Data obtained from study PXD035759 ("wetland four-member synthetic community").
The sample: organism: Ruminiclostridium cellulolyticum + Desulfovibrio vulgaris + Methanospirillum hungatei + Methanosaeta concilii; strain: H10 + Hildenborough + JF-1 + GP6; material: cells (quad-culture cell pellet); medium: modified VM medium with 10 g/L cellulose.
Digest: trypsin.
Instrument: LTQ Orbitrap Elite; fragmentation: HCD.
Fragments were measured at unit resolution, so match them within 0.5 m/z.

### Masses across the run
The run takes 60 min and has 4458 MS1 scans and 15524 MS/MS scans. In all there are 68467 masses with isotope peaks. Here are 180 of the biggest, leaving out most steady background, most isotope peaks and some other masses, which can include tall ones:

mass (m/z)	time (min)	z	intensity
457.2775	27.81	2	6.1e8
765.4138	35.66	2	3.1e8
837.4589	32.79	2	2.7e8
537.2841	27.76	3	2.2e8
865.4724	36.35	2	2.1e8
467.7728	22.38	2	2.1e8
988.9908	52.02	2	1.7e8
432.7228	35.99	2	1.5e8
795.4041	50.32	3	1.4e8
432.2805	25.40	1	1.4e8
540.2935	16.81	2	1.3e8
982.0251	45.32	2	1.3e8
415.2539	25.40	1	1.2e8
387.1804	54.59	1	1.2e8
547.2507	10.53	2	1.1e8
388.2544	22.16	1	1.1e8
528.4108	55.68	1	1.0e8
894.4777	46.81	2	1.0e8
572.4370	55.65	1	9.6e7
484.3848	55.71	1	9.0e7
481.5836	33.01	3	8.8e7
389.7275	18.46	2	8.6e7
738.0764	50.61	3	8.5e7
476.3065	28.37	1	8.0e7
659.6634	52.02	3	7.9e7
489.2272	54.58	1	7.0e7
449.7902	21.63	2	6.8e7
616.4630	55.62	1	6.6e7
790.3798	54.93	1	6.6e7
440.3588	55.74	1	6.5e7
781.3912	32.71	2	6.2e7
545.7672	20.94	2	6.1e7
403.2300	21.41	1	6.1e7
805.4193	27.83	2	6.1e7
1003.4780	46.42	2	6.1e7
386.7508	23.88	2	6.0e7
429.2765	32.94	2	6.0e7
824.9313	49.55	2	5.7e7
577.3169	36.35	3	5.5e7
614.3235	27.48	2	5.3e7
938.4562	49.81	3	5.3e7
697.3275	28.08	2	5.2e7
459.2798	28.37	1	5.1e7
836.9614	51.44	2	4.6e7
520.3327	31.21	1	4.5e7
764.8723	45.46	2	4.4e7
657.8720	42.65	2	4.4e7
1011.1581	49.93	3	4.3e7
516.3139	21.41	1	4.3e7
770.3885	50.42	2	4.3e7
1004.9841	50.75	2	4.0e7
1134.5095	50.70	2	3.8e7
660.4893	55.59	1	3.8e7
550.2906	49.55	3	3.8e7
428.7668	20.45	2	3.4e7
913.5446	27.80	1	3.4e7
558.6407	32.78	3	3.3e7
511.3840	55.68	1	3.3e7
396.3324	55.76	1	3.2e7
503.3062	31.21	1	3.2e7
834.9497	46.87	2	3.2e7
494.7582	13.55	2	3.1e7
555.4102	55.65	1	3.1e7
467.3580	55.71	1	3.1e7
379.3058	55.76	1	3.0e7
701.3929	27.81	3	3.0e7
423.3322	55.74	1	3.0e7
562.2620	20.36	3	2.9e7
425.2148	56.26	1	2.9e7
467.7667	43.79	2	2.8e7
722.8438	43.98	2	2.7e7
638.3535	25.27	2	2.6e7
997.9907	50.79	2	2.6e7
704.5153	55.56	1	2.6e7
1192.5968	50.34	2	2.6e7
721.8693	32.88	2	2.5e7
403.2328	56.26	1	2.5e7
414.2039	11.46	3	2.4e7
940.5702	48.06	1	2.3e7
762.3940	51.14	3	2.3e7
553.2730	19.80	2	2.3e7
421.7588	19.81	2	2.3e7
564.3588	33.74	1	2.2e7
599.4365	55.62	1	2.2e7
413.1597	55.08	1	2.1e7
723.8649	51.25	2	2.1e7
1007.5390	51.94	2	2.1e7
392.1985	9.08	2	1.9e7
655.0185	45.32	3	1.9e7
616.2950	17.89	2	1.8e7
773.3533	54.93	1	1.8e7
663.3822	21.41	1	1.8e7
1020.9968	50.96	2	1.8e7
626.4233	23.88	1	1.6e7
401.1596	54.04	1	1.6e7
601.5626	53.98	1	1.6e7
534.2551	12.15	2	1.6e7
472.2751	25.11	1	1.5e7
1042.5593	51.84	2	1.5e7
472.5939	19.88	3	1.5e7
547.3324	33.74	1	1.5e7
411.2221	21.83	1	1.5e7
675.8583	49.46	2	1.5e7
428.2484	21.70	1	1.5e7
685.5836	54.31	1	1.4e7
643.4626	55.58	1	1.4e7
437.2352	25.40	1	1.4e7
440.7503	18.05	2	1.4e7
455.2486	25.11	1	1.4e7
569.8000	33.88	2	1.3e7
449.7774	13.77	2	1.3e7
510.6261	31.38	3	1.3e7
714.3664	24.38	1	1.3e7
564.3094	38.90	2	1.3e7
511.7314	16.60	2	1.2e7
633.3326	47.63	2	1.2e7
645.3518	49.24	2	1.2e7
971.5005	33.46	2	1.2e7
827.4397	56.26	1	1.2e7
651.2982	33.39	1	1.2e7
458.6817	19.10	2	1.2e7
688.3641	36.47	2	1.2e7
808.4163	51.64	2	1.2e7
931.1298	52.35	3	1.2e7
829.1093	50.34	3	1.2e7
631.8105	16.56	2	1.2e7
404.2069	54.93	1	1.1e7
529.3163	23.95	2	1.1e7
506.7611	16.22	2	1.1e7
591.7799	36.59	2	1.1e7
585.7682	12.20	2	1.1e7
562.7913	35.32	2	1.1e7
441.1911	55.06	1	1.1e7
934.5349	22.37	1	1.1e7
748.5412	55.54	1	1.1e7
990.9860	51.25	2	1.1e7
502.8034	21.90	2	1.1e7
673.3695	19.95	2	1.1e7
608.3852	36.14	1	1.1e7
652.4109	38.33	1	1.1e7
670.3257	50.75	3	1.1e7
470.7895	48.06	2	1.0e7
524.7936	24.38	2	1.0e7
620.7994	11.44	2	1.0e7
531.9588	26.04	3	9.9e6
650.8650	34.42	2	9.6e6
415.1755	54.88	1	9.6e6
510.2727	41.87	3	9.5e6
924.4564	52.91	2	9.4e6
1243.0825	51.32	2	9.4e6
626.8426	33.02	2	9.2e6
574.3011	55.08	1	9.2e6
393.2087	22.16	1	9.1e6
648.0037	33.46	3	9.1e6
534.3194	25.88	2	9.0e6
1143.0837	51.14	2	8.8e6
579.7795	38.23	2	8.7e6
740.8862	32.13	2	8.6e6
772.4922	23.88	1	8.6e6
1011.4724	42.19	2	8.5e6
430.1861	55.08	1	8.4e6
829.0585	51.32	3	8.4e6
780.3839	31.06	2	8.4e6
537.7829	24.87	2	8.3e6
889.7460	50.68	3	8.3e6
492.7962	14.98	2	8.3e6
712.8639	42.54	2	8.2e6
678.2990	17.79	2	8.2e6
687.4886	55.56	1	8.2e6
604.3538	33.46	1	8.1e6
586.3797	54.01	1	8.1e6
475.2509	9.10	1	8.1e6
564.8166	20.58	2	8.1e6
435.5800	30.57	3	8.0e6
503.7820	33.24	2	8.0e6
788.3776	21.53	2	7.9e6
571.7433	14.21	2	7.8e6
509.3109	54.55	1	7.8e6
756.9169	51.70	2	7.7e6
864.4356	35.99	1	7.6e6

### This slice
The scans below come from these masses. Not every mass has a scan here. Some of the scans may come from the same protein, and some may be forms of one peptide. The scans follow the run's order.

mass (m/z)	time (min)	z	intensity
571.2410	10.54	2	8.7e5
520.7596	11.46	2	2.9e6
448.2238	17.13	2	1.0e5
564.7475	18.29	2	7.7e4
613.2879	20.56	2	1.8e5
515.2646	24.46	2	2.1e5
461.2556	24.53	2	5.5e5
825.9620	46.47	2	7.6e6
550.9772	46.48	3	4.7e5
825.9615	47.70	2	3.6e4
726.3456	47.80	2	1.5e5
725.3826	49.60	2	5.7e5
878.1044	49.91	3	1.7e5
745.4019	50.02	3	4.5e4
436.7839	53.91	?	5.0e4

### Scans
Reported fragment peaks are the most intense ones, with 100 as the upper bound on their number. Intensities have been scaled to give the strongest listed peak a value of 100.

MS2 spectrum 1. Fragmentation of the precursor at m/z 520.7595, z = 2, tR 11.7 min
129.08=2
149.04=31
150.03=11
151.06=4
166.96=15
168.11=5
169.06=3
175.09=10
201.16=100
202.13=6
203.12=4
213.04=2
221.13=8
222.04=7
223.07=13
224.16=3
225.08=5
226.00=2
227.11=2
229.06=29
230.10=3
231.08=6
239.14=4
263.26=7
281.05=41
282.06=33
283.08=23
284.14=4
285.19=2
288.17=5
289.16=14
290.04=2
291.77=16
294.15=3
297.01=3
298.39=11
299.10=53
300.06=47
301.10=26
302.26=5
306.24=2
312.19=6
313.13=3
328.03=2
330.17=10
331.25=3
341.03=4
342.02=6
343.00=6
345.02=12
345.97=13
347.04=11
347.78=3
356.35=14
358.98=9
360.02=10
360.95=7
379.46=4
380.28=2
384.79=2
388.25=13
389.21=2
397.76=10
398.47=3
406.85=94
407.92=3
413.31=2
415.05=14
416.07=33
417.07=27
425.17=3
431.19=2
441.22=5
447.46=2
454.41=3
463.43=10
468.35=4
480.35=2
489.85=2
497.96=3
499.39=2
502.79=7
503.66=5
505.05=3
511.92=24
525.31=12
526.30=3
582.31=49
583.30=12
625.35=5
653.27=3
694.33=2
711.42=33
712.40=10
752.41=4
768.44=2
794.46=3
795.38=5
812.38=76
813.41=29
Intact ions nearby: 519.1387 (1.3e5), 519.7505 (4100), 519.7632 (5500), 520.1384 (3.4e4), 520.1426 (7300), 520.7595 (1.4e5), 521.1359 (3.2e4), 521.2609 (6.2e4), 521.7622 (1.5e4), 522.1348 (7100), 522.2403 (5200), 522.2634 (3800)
Annotation: none
Proposed peptide: no confident match

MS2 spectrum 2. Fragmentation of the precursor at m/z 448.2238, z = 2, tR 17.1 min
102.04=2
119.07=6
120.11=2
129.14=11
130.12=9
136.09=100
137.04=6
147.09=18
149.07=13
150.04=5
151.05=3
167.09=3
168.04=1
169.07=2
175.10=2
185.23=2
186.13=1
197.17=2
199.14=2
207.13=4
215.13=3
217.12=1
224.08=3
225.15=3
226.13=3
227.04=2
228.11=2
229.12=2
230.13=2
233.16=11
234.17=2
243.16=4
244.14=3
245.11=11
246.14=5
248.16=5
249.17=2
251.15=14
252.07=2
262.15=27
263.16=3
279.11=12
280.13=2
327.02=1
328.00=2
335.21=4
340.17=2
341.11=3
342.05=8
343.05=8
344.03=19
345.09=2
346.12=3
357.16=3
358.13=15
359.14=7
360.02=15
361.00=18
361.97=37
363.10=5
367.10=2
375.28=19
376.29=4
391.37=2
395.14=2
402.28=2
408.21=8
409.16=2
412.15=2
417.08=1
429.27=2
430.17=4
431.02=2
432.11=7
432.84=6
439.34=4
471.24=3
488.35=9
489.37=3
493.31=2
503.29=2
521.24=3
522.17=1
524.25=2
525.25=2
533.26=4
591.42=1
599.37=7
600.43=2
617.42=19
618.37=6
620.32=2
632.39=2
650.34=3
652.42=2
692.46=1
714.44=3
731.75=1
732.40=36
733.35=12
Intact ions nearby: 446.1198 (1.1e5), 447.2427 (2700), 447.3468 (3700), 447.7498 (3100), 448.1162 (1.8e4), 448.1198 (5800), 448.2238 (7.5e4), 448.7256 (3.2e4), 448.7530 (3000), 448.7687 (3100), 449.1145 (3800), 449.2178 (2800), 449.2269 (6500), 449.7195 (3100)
Annotation:
- 147.09: y1
- 262.15: y2
- 375.28: y3
- 488.35: y4
- 617.42: y5
- 732.40: y6
- 279.11: b2
- 408.21: b3
- 521.24: b4
- 129.14: y1-H2O
- 245.11: y2-NH3
- 599.37: y5-H2O
- 714.44: y6-H2O
- 503.29: b4-H2O
- 251.15: a2
- 376.29: y3 isotope
- 409.16: b3 isotope
- 489.37: y4 isotope
- 618.37: y5 isotope
- 733.35: y6 isotope
Proposed peptide: YDEIIDK
Confidence: 99%

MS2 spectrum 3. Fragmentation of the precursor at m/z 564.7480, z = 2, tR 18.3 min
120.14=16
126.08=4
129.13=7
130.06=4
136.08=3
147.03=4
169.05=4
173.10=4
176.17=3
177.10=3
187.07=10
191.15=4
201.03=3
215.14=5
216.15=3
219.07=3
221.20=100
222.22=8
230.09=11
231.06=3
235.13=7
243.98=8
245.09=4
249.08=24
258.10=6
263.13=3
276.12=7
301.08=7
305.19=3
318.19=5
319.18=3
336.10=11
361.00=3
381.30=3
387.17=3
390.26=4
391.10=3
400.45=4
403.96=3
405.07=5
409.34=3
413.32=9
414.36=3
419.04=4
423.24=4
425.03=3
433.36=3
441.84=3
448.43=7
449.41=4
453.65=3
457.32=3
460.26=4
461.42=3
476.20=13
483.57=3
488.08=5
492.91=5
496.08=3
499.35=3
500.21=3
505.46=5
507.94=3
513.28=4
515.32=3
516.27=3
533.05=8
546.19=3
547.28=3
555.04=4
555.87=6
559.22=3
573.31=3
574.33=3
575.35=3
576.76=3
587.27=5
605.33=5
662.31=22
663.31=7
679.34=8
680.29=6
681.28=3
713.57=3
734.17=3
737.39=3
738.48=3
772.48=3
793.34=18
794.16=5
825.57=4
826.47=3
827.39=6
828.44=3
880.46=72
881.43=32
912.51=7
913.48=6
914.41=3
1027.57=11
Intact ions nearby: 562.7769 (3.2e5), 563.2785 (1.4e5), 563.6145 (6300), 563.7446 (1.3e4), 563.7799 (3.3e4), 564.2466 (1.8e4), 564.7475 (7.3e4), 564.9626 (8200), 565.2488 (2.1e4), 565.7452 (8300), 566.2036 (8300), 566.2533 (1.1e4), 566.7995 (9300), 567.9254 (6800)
Annotation:
- 147.03: y1
- 276.12: y2
- 476.20: y4
- 605.33: y5
- 662.31: y6
- 793.34: y7
- 880.46: y8
- 1027.57: y9
- 249.08: b2
- 336.10: b3
- 129.13: y1-H2O
- 258.10: y2-H2O
- 387.17: y3-H2O
- 587.27: y5-H2O
- 318.19: b3-H2O
- 221.20: a2
- 120.14: imm. F
- 663.31: y6 isotope
- 794.16: y7 isotope
- 881.43: y8 isotope
Proposed peptide: TFSMGEAEEK
Confidence: 99%

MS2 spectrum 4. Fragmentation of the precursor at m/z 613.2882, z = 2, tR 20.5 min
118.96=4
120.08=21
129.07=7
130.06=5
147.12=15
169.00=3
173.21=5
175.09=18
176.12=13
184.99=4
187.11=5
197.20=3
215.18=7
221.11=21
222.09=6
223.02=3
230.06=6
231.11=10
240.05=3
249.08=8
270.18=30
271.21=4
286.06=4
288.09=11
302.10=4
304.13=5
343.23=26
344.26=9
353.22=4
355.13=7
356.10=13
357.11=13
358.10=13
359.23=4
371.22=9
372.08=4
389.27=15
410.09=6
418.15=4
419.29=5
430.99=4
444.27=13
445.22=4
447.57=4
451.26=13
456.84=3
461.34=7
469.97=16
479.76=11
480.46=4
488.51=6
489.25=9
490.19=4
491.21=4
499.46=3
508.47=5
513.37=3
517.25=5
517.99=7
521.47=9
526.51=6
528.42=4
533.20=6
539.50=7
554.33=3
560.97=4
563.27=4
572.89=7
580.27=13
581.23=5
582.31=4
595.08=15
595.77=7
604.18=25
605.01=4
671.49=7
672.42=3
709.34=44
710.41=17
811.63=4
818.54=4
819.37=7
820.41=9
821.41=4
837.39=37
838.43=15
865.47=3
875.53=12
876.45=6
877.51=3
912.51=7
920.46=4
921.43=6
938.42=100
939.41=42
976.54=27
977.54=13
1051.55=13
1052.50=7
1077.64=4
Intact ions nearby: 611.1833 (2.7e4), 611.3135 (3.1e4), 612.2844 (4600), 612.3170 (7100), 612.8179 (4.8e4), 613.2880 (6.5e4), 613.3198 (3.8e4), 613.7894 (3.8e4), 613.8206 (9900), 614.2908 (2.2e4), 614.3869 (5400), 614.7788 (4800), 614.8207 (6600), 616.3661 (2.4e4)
Annotation:
- 304.13: y2
- 451.26: y3
- 580.27: y4
- 709.34: y5
- 837.39: y6
- 938.42: y7
- 469.97: y7 2+
- 1051.55: y8
- 288.09: b3
- 389.27: b4
- 517.25: b5
- 563.27: y4-NH3
- 819.37: y6-H2O
- 820.41: y6-NH3
- 920.46: y7-H2O
- 921.43: y7-NH3
- 270.18: b3-H2O
- 371.22: b4-H2O
- 147.12: a2
- 489.25: a5
- 175.09: b2 or y1
- 604.18: precursor-H2O 2+
- 120.08: imm. F
- 581.23: y4 isotope
- 710.41: y5 isotope
- 821.41: y6-NH3 isotope
- 838.43: y6 isotope
- 939.41: y7 isotope
- 1052.50: y8 isotope
Proposed peptide: SSITQEEFER
Confidence: 99%

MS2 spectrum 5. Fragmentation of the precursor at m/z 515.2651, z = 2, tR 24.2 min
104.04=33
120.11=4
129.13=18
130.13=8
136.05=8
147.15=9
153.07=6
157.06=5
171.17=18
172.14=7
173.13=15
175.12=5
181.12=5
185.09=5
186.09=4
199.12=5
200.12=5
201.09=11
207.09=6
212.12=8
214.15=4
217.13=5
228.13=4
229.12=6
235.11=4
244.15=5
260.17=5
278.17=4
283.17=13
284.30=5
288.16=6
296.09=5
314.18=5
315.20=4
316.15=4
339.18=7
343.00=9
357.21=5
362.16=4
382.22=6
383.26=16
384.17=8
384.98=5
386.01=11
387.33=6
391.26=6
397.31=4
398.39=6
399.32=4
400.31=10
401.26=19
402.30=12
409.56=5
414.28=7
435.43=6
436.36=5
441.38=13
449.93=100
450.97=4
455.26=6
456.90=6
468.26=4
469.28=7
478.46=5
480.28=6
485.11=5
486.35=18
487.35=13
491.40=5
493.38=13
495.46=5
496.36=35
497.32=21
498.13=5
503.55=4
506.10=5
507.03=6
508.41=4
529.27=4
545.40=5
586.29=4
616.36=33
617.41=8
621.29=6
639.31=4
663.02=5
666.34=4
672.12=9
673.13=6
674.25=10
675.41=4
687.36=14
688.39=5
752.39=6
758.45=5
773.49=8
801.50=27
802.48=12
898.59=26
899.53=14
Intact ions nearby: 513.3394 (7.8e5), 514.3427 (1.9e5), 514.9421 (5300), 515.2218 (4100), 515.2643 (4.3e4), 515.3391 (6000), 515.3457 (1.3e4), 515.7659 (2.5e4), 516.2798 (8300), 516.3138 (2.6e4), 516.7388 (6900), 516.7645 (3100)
Annotation:
- 147.15: y1
- 278.17: y2
- 391.26: y3
- 616.36: y5
- 687.36: y6
- 801.50: y7
- 401.26: y7 2+
- 898.59: y8
- 449.93: y8 2+
- 229.12: b2
- 343.00: b3
- 414.28: b4
- 639.31: b6
- 752.39: b7
- 129.13: y1-H2O
- 493.38: b5-H2O
- 621.29: b6-H2O
- 201.09: a2
- 617.41: y5 isotope
- 688.39: y6 isotope
- 802.48: y7 isotope
- 899.53: y8 isotope
Proposed peptide: MPNAPQLMK
Confidence: 99%

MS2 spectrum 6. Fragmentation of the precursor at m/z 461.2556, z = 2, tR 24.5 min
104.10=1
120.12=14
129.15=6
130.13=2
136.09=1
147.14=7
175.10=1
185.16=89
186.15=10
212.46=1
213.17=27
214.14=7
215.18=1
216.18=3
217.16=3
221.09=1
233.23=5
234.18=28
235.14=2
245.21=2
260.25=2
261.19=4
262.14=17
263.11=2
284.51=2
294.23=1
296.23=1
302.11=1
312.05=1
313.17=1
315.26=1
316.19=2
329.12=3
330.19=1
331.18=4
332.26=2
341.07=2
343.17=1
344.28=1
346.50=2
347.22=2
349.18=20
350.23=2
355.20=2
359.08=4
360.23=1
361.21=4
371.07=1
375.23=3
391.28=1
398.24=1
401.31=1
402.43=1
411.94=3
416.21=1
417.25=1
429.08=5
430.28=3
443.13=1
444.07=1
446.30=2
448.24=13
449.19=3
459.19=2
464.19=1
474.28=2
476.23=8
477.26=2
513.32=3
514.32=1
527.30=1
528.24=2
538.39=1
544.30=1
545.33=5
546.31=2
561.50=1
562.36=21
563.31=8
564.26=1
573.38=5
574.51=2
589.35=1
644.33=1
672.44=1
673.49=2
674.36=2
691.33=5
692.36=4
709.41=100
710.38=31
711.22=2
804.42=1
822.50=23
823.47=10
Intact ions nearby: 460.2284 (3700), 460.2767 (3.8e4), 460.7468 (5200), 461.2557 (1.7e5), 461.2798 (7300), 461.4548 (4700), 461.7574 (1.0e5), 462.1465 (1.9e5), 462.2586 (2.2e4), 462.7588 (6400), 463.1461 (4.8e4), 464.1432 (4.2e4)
Annotation:
- 147.14: y1
- 234.18: y2
- 349.18: y3
- 448.24: y4
- 562.36: y5
- 709.41: y6
- 822.50: y7
- 411.94: y7 2+
- 213.17: b2
- 474.28: b4
- 573.38: b5
- 129.15: y1-H2O
- 216.18: y2-H2O
- 217.16: y2-NH3
- 331.18: y3-H2O
- 691.33: y6-H2O
- 185.16: a2
- 446.30: a4
- 120.12: imm. F
- 350.23: y3 isotope
- 449.19: y4 isotope
- 563.31: y5 isotope
- 574.51: b5 isotope
- 710.38: y6 isotope
- 823.47: y7 isotope
Proposed peptide: VLFNVDSK
Confidence: 99%

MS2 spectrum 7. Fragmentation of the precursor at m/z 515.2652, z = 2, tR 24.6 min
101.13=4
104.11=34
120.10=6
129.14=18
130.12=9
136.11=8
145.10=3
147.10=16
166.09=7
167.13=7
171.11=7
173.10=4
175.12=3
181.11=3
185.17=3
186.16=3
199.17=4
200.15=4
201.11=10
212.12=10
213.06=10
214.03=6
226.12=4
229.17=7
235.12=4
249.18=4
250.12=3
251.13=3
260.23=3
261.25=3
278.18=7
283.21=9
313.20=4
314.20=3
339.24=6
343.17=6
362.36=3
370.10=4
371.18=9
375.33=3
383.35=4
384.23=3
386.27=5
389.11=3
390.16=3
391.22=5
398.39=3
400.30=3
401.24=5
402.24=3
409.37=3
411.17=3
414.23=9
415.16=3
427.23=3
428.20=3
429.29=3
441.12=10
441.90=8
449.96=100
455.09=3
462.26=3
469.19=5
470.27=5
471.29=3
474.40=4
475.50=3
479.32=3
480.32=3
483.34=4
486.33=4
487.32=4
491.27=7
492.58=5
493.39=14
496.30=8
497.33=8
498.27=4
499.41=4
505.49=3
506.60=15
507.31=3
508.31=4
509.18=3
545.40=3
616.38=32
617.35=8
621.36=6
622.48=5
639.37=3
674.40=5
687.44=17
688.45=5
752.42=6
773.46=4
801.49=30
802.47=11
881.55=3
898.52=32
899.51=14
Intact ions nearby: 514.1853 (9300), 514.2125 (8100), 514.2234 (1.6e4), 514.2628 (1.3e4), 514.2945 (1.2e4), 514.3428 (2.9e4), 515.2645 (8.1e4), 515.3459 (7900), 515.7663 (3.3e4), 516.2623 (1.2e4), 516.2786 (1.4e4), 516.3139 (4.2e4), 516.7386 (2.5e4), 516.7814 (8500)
The same precursor as scan 5 and at about the same time. Shared peaks include scan 5's y1, y2, y3, y5, y6, y7, y8 and y8 2+.
Annotation:
- 147.10: y1
- 278.18: y2
- 391.22: y3
- 616.38: y5
- 687.44: y6
- 801.49: y7
- 898.52: y8
- 449.96: y8 2+
- 229.17: b2
- 343.17: b3
- 414.23: b4
- 639.37: b6
- 752.42: b7
- 129.14: y1-H2O
- 212.12: b2-NH3
- 493.39: b5-H2O
- 621.36: b6-H2O
- 201.11: a2
- 506.60: precursor-H2O 2+
- 415.16: b4 isotope
- 617.35: y5 isotope
- 688.45: y6 isotope
- 802.47: y7 isotope
- 899.51: y8 isotope
Proposed peptide: MPNAPQLMK
Confidence: 99%

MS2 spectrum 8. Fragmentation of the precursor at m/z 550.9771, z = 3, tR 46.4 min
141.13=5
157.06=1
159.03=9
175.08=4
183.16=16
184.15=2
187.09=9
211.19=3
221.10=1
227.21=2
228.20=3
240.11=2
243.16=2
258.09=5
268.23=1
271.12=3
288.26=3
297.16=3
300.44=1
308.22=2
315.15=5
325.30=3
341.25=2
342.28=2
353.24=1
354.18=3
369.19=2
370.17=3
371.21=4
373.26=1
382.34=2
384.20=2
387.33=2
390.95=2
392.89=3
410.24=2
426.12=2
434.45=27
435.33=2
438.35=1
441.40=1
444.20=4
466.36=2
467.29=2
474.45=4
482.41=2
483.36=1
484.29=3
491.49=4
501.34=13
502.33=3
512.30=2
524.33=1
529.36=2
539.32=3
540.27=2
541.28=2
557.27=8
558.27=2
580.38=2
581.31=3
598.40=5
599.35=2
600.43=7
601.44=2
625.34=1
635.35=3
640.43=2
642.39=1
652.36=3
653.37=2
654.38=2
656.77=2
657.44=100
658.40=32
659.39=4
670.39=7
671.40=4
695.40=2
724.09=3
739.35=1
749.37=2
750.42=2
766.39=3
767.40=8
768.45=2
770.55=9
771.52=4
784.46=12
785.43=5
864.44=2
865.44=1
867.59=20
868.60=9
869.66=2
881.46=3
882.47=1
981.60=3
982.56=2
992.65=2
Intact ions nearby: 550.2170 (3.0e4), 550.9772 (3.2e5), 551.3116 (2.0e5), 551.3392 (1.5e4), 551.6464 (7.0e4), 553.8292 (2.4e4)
Annotation:
- 175.08: y1
- 288.26: y2
- 387.33: y3
- 501.34: y4
- 600.43: y5
- 657.44: y6
- 770.55: y7
- 867.59: y8
- 434.45: y8 2+
- 981.60: y9
- 491.49: y9 2+
- 187.09: b2
- 315.15: b3
- 444.20: b4
- 557.27: b5
- 670.39: b6
- 784.46: b7
- 881.46: b8
- 484.29: y4-NH3
- 640.43: y6-NH3
- 297.16: b3-H2O
- 652.36: b6-H2O
- 766.39: b7-H2O
- 767.40: b7-NH3
- 159.03: a2
- 502.33: y4 isotope
- 558.27: b5 isotope
- 601.44: y5 isotope
- 658.40: y6 isotope
- 671.40: b6 isotope
- 768.45: b7-NH3 isotope
- 771.52: y7 isotope
- 785.43: b7 isotope
- 868.60: y8 isotope
- 882.47: b8 isotope
- 982.56: y9 isotope
Proposed peptide: GEQELLNPIGVNVIR
Confidence: 99%

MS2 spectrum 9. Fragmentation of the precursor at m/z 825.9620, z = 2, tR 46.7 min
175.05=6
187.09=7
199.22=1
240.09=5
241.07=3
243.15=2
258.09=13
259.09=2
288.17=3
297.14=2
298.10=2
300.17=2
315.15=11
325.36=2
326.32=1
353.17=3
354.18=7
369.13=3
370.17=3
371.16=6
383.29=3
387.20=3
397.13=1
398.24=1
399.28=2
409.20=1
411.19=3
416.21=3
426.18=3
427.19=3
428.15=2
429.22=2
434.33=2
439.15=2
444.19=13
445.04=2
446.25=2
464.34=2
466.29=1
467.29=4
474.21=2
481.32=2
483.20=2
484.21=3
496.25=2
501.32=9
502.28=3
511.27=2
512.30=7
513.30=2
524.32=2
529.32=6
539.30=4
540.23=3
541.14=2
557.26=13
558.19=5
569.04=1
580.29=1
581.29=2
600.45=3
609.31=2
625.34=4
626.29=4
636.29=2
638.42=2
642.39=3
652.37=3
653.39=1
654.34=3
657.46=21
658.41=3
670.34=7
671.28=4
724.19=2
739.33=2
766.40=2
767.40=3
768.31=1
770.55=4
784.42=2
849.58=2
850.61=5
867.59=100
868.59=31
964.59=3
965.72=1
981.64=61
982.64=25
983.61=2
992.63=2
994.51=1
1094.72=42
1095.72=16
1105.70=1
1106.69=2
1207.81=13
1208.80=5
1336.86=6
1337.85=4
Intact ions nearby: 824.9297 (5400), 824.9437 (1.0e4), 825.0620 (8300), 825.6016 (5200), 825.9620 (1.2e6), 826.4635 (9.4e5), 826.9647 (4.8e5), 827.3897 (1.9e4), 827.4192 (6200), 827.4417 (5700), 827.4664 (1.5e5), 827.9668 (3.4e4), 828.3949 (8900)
Same neutral mass as scan 8, in a different charge state and at about the same time. Shared peaks include scan 8's y2, y3, y4, y5, y6, y7, y8 and y9.
Annotation:
- 175.05: y1
- 288.17: y2
- 387.20: y3
- 501.32: y4
- 600.45: y5
- 657.46: y6
- 770.55: y7
- 867.59: y8
- 981.64: y9
- 1094.72: y10
- 1207.81: y11
- 1336.86: y12
- 187.09: b2
- 315.15: b3
- 444.19: b4
- 557.26: b5
- 670.34: b6
- 784.42: b7
- 484.21: y4-NH3
- 850.61: y8-NH3
- 964.59: y9-NH3
- 426.18: b4-H2O
- 427.19: b4-NH3
- 539.30: b5-H2O
- 652.37: b6-H2O
- 767.40: b7-NH3
- 416.21: a4
- 529.32: a5
- 642.39: a6
- 445.04: b4 isotope
- 502.28: y4 isotope
- 558.19: b5 isotope
- 658.41: y6 isotope
- 768.31: b7-NH3 isotope
- 868.59: y8 isotope
- 965.72: y9-NH3 isotope
- 982.64: y9 isotope
- 1095.72: y10 isotope
- 1208.80: y11 isotope
- 1337.85: y12 isotope
Proposed peptide: GEQELLNPIGVNVIR
Confidence: 99%

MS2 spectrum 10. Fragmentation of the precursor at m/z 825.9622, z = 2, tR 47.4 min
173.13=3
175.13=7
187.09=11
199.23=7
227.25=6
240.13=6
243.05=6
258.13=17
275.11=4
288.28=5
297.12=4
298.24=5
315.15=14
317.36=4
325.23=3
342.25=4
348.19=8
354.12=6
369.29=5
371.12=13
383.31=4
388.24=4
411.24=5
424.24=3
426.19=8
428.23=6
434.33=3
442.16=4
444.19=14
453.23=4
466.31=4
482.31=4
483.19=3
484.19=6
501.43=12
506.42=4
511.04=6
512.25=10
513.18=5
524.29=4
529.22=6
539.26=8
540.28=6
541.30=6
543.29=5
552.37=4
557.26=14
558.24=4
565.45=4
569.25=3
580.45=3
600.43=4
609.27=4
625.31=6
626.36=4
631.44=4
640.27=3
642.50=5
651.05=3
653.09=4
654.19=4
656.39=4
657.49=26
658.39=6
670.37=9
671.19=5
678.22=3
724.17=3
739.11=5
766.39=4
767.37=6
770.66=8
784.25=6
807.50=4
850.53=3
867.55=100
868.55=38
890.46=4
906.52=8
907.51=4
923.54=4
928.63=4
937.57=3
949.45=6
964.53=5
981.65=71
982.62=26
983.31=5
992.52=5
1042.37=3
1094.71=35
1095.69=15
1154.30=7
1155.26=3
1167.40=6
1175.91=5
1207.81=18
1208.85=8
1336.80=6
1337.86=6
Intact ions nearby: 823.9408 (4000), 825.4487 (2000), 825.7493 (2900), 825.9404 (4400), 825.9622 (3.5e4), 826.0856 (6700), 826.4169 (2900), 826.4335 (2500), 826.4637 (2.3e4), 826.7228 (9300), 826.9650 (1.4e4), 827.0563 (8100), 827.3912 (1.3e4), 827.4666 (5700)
The same neutral mass as scan 8, in a different charge state. Recurring here: that scan's b6, y1, y2, y4, y5, y6, y8 and y9.
Annotation:
- 175.13: y1
- 288.28: y2
- 501.43: y4
- 600.43: y5
- 657.49: y6
- 867.55: y8
- 981.65: y9
- 1094.71: y10
- 1207.81: y11
- 1336.80: y12
- 187.09: b2
- 315.15: b3
- 444.19: b4
- 557.26: b5
- 670.37: b6
- 369.29: y3-H2O
- 850.53: y8-NH3
- 297.12: b3-H2O
- 426.19: b4-H2O
- 539.26: b5-H2O
- 766.39: b7-H2O
- 767.37: b7-NH3
- 529.22: a5
- 558.24: b5 isotope
- 658.39: y6 isotope
- 671.19: b6 isotope
- 868.55: y8 isotope
- 982.62: y9 isotope
- 1095.69: y10 isotope
- 1208.85: y11 isotope
- 1337.86: y12 isotope
Proposed peptide: GEQELLNPIGVNVIR
Confidence: 99%

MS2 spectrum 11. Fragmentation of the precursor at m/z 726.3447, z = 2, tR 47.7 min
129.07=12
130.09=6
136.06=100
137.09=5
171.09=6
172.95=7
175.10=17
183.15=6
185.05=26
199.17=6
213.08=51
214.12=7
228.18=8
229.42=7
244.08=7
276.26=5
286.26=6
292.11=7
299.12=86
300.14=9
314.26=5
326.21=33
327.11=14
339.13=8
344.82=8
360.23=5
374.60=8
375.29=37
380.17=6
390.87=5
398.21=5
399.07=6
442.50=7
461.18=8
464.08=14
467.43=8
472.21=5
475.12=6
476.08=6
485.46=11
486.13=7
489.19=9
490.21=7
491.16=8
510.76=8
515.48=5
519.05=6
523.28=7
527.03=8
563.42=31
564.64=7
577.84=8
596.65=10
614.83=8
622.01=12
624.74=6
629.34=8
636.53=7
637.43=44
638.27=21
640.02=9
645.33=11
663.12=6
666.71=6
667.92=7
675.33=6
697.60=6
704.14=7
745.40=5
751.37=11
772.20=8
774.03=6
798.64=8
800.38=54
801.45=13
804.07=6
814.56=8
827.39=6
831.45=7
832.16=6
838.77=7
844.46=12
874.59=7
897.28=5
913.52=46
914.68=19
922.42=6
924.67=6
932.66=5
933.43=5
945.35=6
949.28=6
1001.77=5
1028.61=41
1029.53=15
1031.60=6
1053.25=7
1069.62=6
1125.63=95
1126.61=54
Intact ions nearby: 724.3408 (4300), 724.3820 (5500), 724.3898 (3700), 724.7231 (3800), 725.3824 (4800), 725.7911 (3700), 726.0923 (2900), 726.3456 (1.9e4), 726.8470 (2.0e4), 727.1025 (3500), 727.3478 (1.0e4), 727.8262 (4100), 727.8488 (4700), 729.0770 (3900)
Annotation:
- 175.10: y1
- 375.29: y3
- 637.43: y5
- 800.38: y6
- 913.52: y7
- 1028.61: y8
- 1125.63: y9
- 563.42: y9 2+
- 299.12: a2
- 638.27: y5 isotope
- 801.45: y6 isotope
- 914.68: y7 isotope
- 1029.53: y8 isotope
- 1126.61: y9 isotope
Proposed peptide: YYPDLYFDSIR
Confidence: 99%

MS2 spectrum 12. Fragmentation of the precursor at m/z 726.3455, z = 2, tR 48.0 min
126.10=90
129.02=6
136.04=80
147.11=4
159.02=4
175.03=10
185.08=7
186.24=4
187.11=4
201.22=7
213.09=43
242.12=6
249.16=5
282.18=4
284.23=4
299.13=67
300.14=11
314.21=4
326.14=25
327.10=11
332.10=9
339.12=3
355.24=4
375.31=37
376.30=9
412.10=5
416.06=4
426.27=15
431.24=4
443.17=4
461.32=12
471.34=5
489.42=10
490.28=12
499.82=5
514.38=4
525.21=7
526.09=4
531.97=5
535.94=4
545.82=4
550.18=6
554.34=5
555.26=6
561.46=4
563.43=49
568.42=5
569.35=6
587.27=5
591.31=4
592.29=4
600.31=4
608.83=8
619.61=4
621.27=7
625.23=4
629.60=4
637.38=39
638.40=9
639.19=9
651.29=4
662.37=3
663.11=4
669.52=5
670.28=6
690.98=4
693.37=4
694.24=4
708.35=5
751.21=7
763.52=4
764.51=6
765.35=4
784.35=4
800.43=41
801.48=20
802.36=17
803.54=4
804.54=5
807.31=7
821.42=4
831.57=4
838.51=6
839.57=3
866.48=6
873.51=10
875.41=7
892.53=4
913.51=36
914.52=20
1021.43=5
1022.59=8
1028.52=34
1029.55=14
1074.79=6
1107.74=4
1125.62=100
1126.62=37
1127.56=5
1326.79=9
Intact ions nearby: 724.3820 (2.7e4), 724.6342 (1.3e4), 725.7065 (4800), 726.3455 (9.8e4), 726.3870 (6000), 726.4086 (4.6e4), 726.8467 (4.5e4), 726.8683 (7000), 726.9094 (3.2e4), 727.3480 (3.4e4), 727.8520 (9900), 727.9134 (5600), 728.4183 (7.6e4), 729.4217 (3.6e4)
The same precursor as scan 11 and at about the same time. The peaks in common include that scan's y1, y3, y5, y6, y7, y8, y9 and y9 2+.
Annotation:
- 175.03: y1
- 375.31: y3
- 490.28: y4
- 637.38: y5
- 800.43: y6
- 913.51: y7
- 1028.52: y8
- 1125.62: y9
- 563.43: y9 2+
- 299.13: a2
- 376.30: y3 isotope
- 638.40: y5 isotope
- 801.48: y6 isotope
- 914.52: y7 isotope
- 1029.55: y8 isotope
- 1126.62: y9 isotope
Proposed peptide: YYPDLYFDSIR
Confidence: 99%

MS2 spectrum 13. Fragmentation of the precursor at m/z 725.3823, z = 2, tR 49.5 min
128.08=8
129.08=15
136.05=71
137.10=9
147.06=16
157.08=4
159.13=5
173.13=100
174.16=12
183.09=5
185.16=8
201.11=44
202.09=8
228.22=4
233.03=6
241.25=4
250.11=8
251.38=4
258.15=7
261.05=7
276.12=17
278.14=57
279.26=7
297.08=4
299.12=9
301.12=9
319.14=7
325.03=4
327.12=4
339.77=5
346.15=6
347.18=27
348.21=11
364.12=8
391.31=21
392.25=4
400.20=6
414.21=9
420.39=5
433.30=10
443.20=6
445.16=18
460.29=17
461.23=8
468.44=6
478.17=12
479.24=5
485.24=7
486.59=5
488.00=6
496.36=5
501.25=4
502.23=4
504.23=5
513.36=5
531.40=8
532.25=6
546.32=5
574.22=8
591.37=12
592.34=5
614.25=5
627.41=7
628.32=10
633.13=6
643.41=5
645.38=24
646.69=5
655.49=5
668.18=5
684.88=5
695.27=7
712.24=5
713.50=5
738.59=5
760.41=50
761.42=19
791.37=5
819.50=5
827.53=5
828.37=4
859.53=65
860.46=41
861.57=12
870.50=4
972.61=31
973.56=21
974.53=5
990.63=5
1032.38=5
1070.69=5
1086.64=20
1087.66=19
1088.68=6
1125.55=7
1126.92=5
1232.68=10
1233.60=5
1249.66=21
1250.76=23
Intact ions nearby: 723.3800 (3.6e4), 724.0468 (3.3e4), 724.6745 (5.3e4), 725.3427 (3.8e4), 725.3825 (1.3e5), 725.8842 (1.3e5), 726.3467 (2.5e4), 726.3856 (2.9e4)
Annotation:
- 147.06: y1
- 276.12: y2
- 347.18: y3
- 460.29: y4
- 531.40: y5
- 645.38: y6
- 760.41: y7
- 859.53: y8
- 972.61: y9
- 1086.64: y10
- 1249.66: y11
- 201.11: b2
- 364.12: b3
- 478.17: b4
- 591.37: b5
- 990.63: b9
- 129.08: y1-H2O
- 258.15: y2-H2O
- 513.36: y5-H2O
- 627.41: y6-H2O
- 628.32: y6-NH3
- 1232.68: y11-NH3
- 183.09: b2-H2O
- 346.15: b3-H2O
- 574.22: b5-NH3
- 173.13: a2
- 136.05: imm. Y
- 479.24: b4 isotope
- 592.34: b5 isotope
- 761.42: y7 isotope
- 860.46: y8 isotope
- 973.56: y9 isotope
- 1233.60: y11-NH3 isotope
Proposed peptide: SIYNLVDNALAEK
Confidence: 99%

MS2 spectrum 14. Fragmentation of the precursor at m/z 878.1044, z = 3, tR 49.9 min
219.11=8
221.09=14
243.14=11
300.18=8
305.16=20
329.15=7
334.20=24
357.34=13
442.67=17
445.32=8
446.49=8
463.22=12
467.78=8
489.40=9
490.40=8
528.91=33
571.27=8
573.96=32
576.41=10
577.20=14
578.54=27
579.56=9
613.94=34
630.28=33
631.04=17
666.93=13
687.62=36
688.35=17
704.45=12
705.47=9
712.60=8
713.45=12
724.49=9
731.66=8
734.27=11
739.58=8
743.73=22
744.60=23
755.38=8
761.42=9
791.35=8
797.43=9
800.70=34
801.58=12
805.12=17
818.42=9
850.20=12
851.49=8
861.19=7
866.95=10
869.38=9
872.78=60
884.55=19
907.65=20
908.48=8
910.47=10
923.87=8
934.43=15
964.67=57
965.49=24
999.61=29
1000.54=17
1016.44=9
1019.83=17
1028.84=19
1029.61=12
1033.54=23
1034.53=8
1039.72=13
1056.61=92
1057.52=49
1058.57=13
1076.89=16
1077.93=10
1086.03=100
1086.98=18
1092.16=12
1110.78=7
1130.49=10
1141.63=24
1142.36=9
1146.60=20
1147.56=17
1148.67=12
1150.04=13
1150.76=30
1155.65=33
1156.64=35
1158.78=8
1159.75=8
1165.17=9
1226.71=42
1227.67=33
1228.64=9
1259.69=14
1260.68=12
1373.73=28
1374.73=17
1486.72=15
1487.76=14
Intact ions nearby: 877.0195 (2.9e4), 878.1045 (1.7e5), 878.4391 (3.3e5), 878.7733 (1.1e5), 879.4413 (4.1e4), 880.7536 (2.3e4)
Annotation:
- 305.16: y3
- 489.40: y5
- 576.41: y6
- 713.45: y7
- 357.34: y7 2+
- 884.55: y9
- 999.61: y10
- 1056.61: y11
- 528.91: y11 2+
- 1155.65: y12
- 578.54: y12 2+
- 1226.71: y13
- 613.94: y13 2+
- 1373.73: y14
- 687.62: y14 2+
- 1486.72: y15
- 800.70: y16 2+
- 850.20: y17 2+
- 907.65: y18 2+
- 964.67: y19 2+
- 1028.84: y20 2+
- 1086.03: y21 2+
- 1150.04: y22 2+
- 805.12: y23 3+
- 221.09: b2
- 334.20: b3
- 463.22: b4
- 934.43: b8
- 1033.54: b9
- 1146.60: b10
- 573.96: b10 2+
- 1259.69: b11
- 739.58: b13 2+
- 445.32: b4-H2O
- 688.35: b6-NH3
- 1000.54: y10 isotope
- 1034.53: b9 isotope
- 1057.52: y11 isotope
- 1147.56: b10 isotope
- 1227.67: y13 isotope
- 1260.68: b11 isotope
- 1374.73: y14 isotope
- 1487.76: y15 isotope
Proposed peptide: YGLENQNDVLLFAVGDGNHSLASAK
Confidence: 99%

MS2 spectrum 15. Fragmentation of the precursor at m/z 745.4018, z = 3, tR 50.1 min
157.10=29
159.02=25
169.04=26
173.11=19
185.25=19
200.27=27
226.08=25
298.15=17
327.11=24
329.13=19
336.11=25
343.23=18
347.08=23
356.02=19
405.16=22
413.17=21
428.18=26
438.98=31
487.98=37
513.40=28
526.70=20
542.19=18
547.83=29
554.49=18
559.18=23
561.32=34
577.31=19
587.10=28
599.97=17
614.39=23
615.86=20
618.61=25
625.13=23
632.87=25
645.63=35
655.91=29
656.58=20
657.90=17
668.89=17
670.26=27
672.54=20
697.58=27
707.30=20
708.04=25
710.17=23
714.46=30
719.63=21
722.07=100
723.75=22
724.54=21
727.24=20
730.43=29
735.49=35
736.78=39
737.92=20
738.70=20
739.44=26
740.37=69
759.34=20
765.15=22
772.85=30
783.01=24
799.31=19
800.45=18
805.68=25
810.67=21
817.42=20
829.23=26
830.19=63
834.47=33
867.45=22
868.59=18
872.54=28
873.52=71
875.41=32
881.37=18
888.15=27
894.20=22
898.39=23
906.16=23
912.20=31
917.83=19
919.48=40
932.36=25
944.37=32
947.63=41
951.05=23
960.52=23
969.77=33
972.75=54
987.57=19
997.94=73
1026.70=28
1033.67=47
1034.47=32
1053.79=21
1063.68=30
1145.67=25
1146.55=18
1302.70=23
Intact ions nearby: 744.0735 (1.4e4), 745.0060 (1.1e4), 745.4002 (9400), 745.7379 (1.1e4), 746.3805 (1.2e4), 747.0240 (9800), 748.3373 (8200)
Annotation:
- 873.52: y8
- 972.75: y9
- 587.10: y11 2+
- 919.48: y17 2+
- 969.77: y18 2+
- 997.94: y19 2+
- 1033.67: y20 2+
- 722.07: y21 3+
- 614.39: b7
- 834.47: b9
- 947.63: b10
- 710.17: b15 2+
- 888.15: b18 2+
- 944.37: b19 2+
- 1053.79: y10-H2O
Proposed peptide: APAGTTDGYLDTVVGVEKIVTK
Confidence: 99%

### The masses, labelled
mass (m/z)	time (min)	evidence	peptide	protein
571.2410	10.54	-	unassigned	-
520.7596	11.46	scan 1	unassigned	-
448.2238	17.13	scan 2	YDEIIDK	Hexokinase (B8I0V5)
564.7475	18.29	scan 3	TFSMGEAEEK	DUF1015 domain-containing protein (B8I0H5)
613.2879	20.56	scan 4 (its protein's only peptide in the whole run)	SSITQEEFER	Type I restriction enzyme endonuclease subunit (B8I7G6) (rests on one peptide)
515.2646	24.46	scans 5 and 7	MPNAPQLMK	Hexokinase (B8I0V5)
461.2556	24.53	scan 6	VLFNVDSK	DUF1015 domain-containing protein (B8I0H5)
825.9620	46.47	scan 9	GEQELLNPIGVNVIR	Tail sheath protein (B8I227)
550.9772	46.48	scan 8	GEQELLNPIGVNVIR	Tail sheath protein (B8I227)
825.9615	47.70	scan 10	GEQELLNPIGVNVIR	Tail sheath protein (B8I227)
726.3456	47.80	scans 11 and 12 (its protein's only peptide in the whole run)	YYPDLYFDSIR	HAD superfamily (Subfamily IIIA) phosphatase, TIGR01668 (B8I7B8) (rests on one peptide)
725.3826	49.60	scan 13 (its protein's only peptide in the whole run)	SIYNLVDNALAEK	Ferritin (B8I3V4) (rests on one peptide)
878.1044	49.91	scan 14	YGLENQNDVLLFAVGDGNHSLASAK	DUF1015 domain-containing protein (B8I0H5)
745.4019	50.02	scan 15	APAGTTDGYLDTVVGVEKIVTK	Tail sheath protein (B8I227)
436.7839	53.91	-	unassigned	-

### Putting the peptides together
- Scans 2, 5 and 7: 2 peptides of Hexokinase (Ccel_3221, B8I0V5). These scans cover residues 250-256 and 386-394 of its 431 residues.
- Scans 3, 6 and 14: 3 peptides of DUF1015 domain-containing protein (Ccel_1193, B8I0H5). These scans cover residues 231-255, 298-305 and 415-424 of its 434 residues.
- Scans 8, 9, 10 and 15: 2 peptides of Tail sheath protein (Ccel_1501, B8I227). These scans cover residues 351-387 of its 514 residues.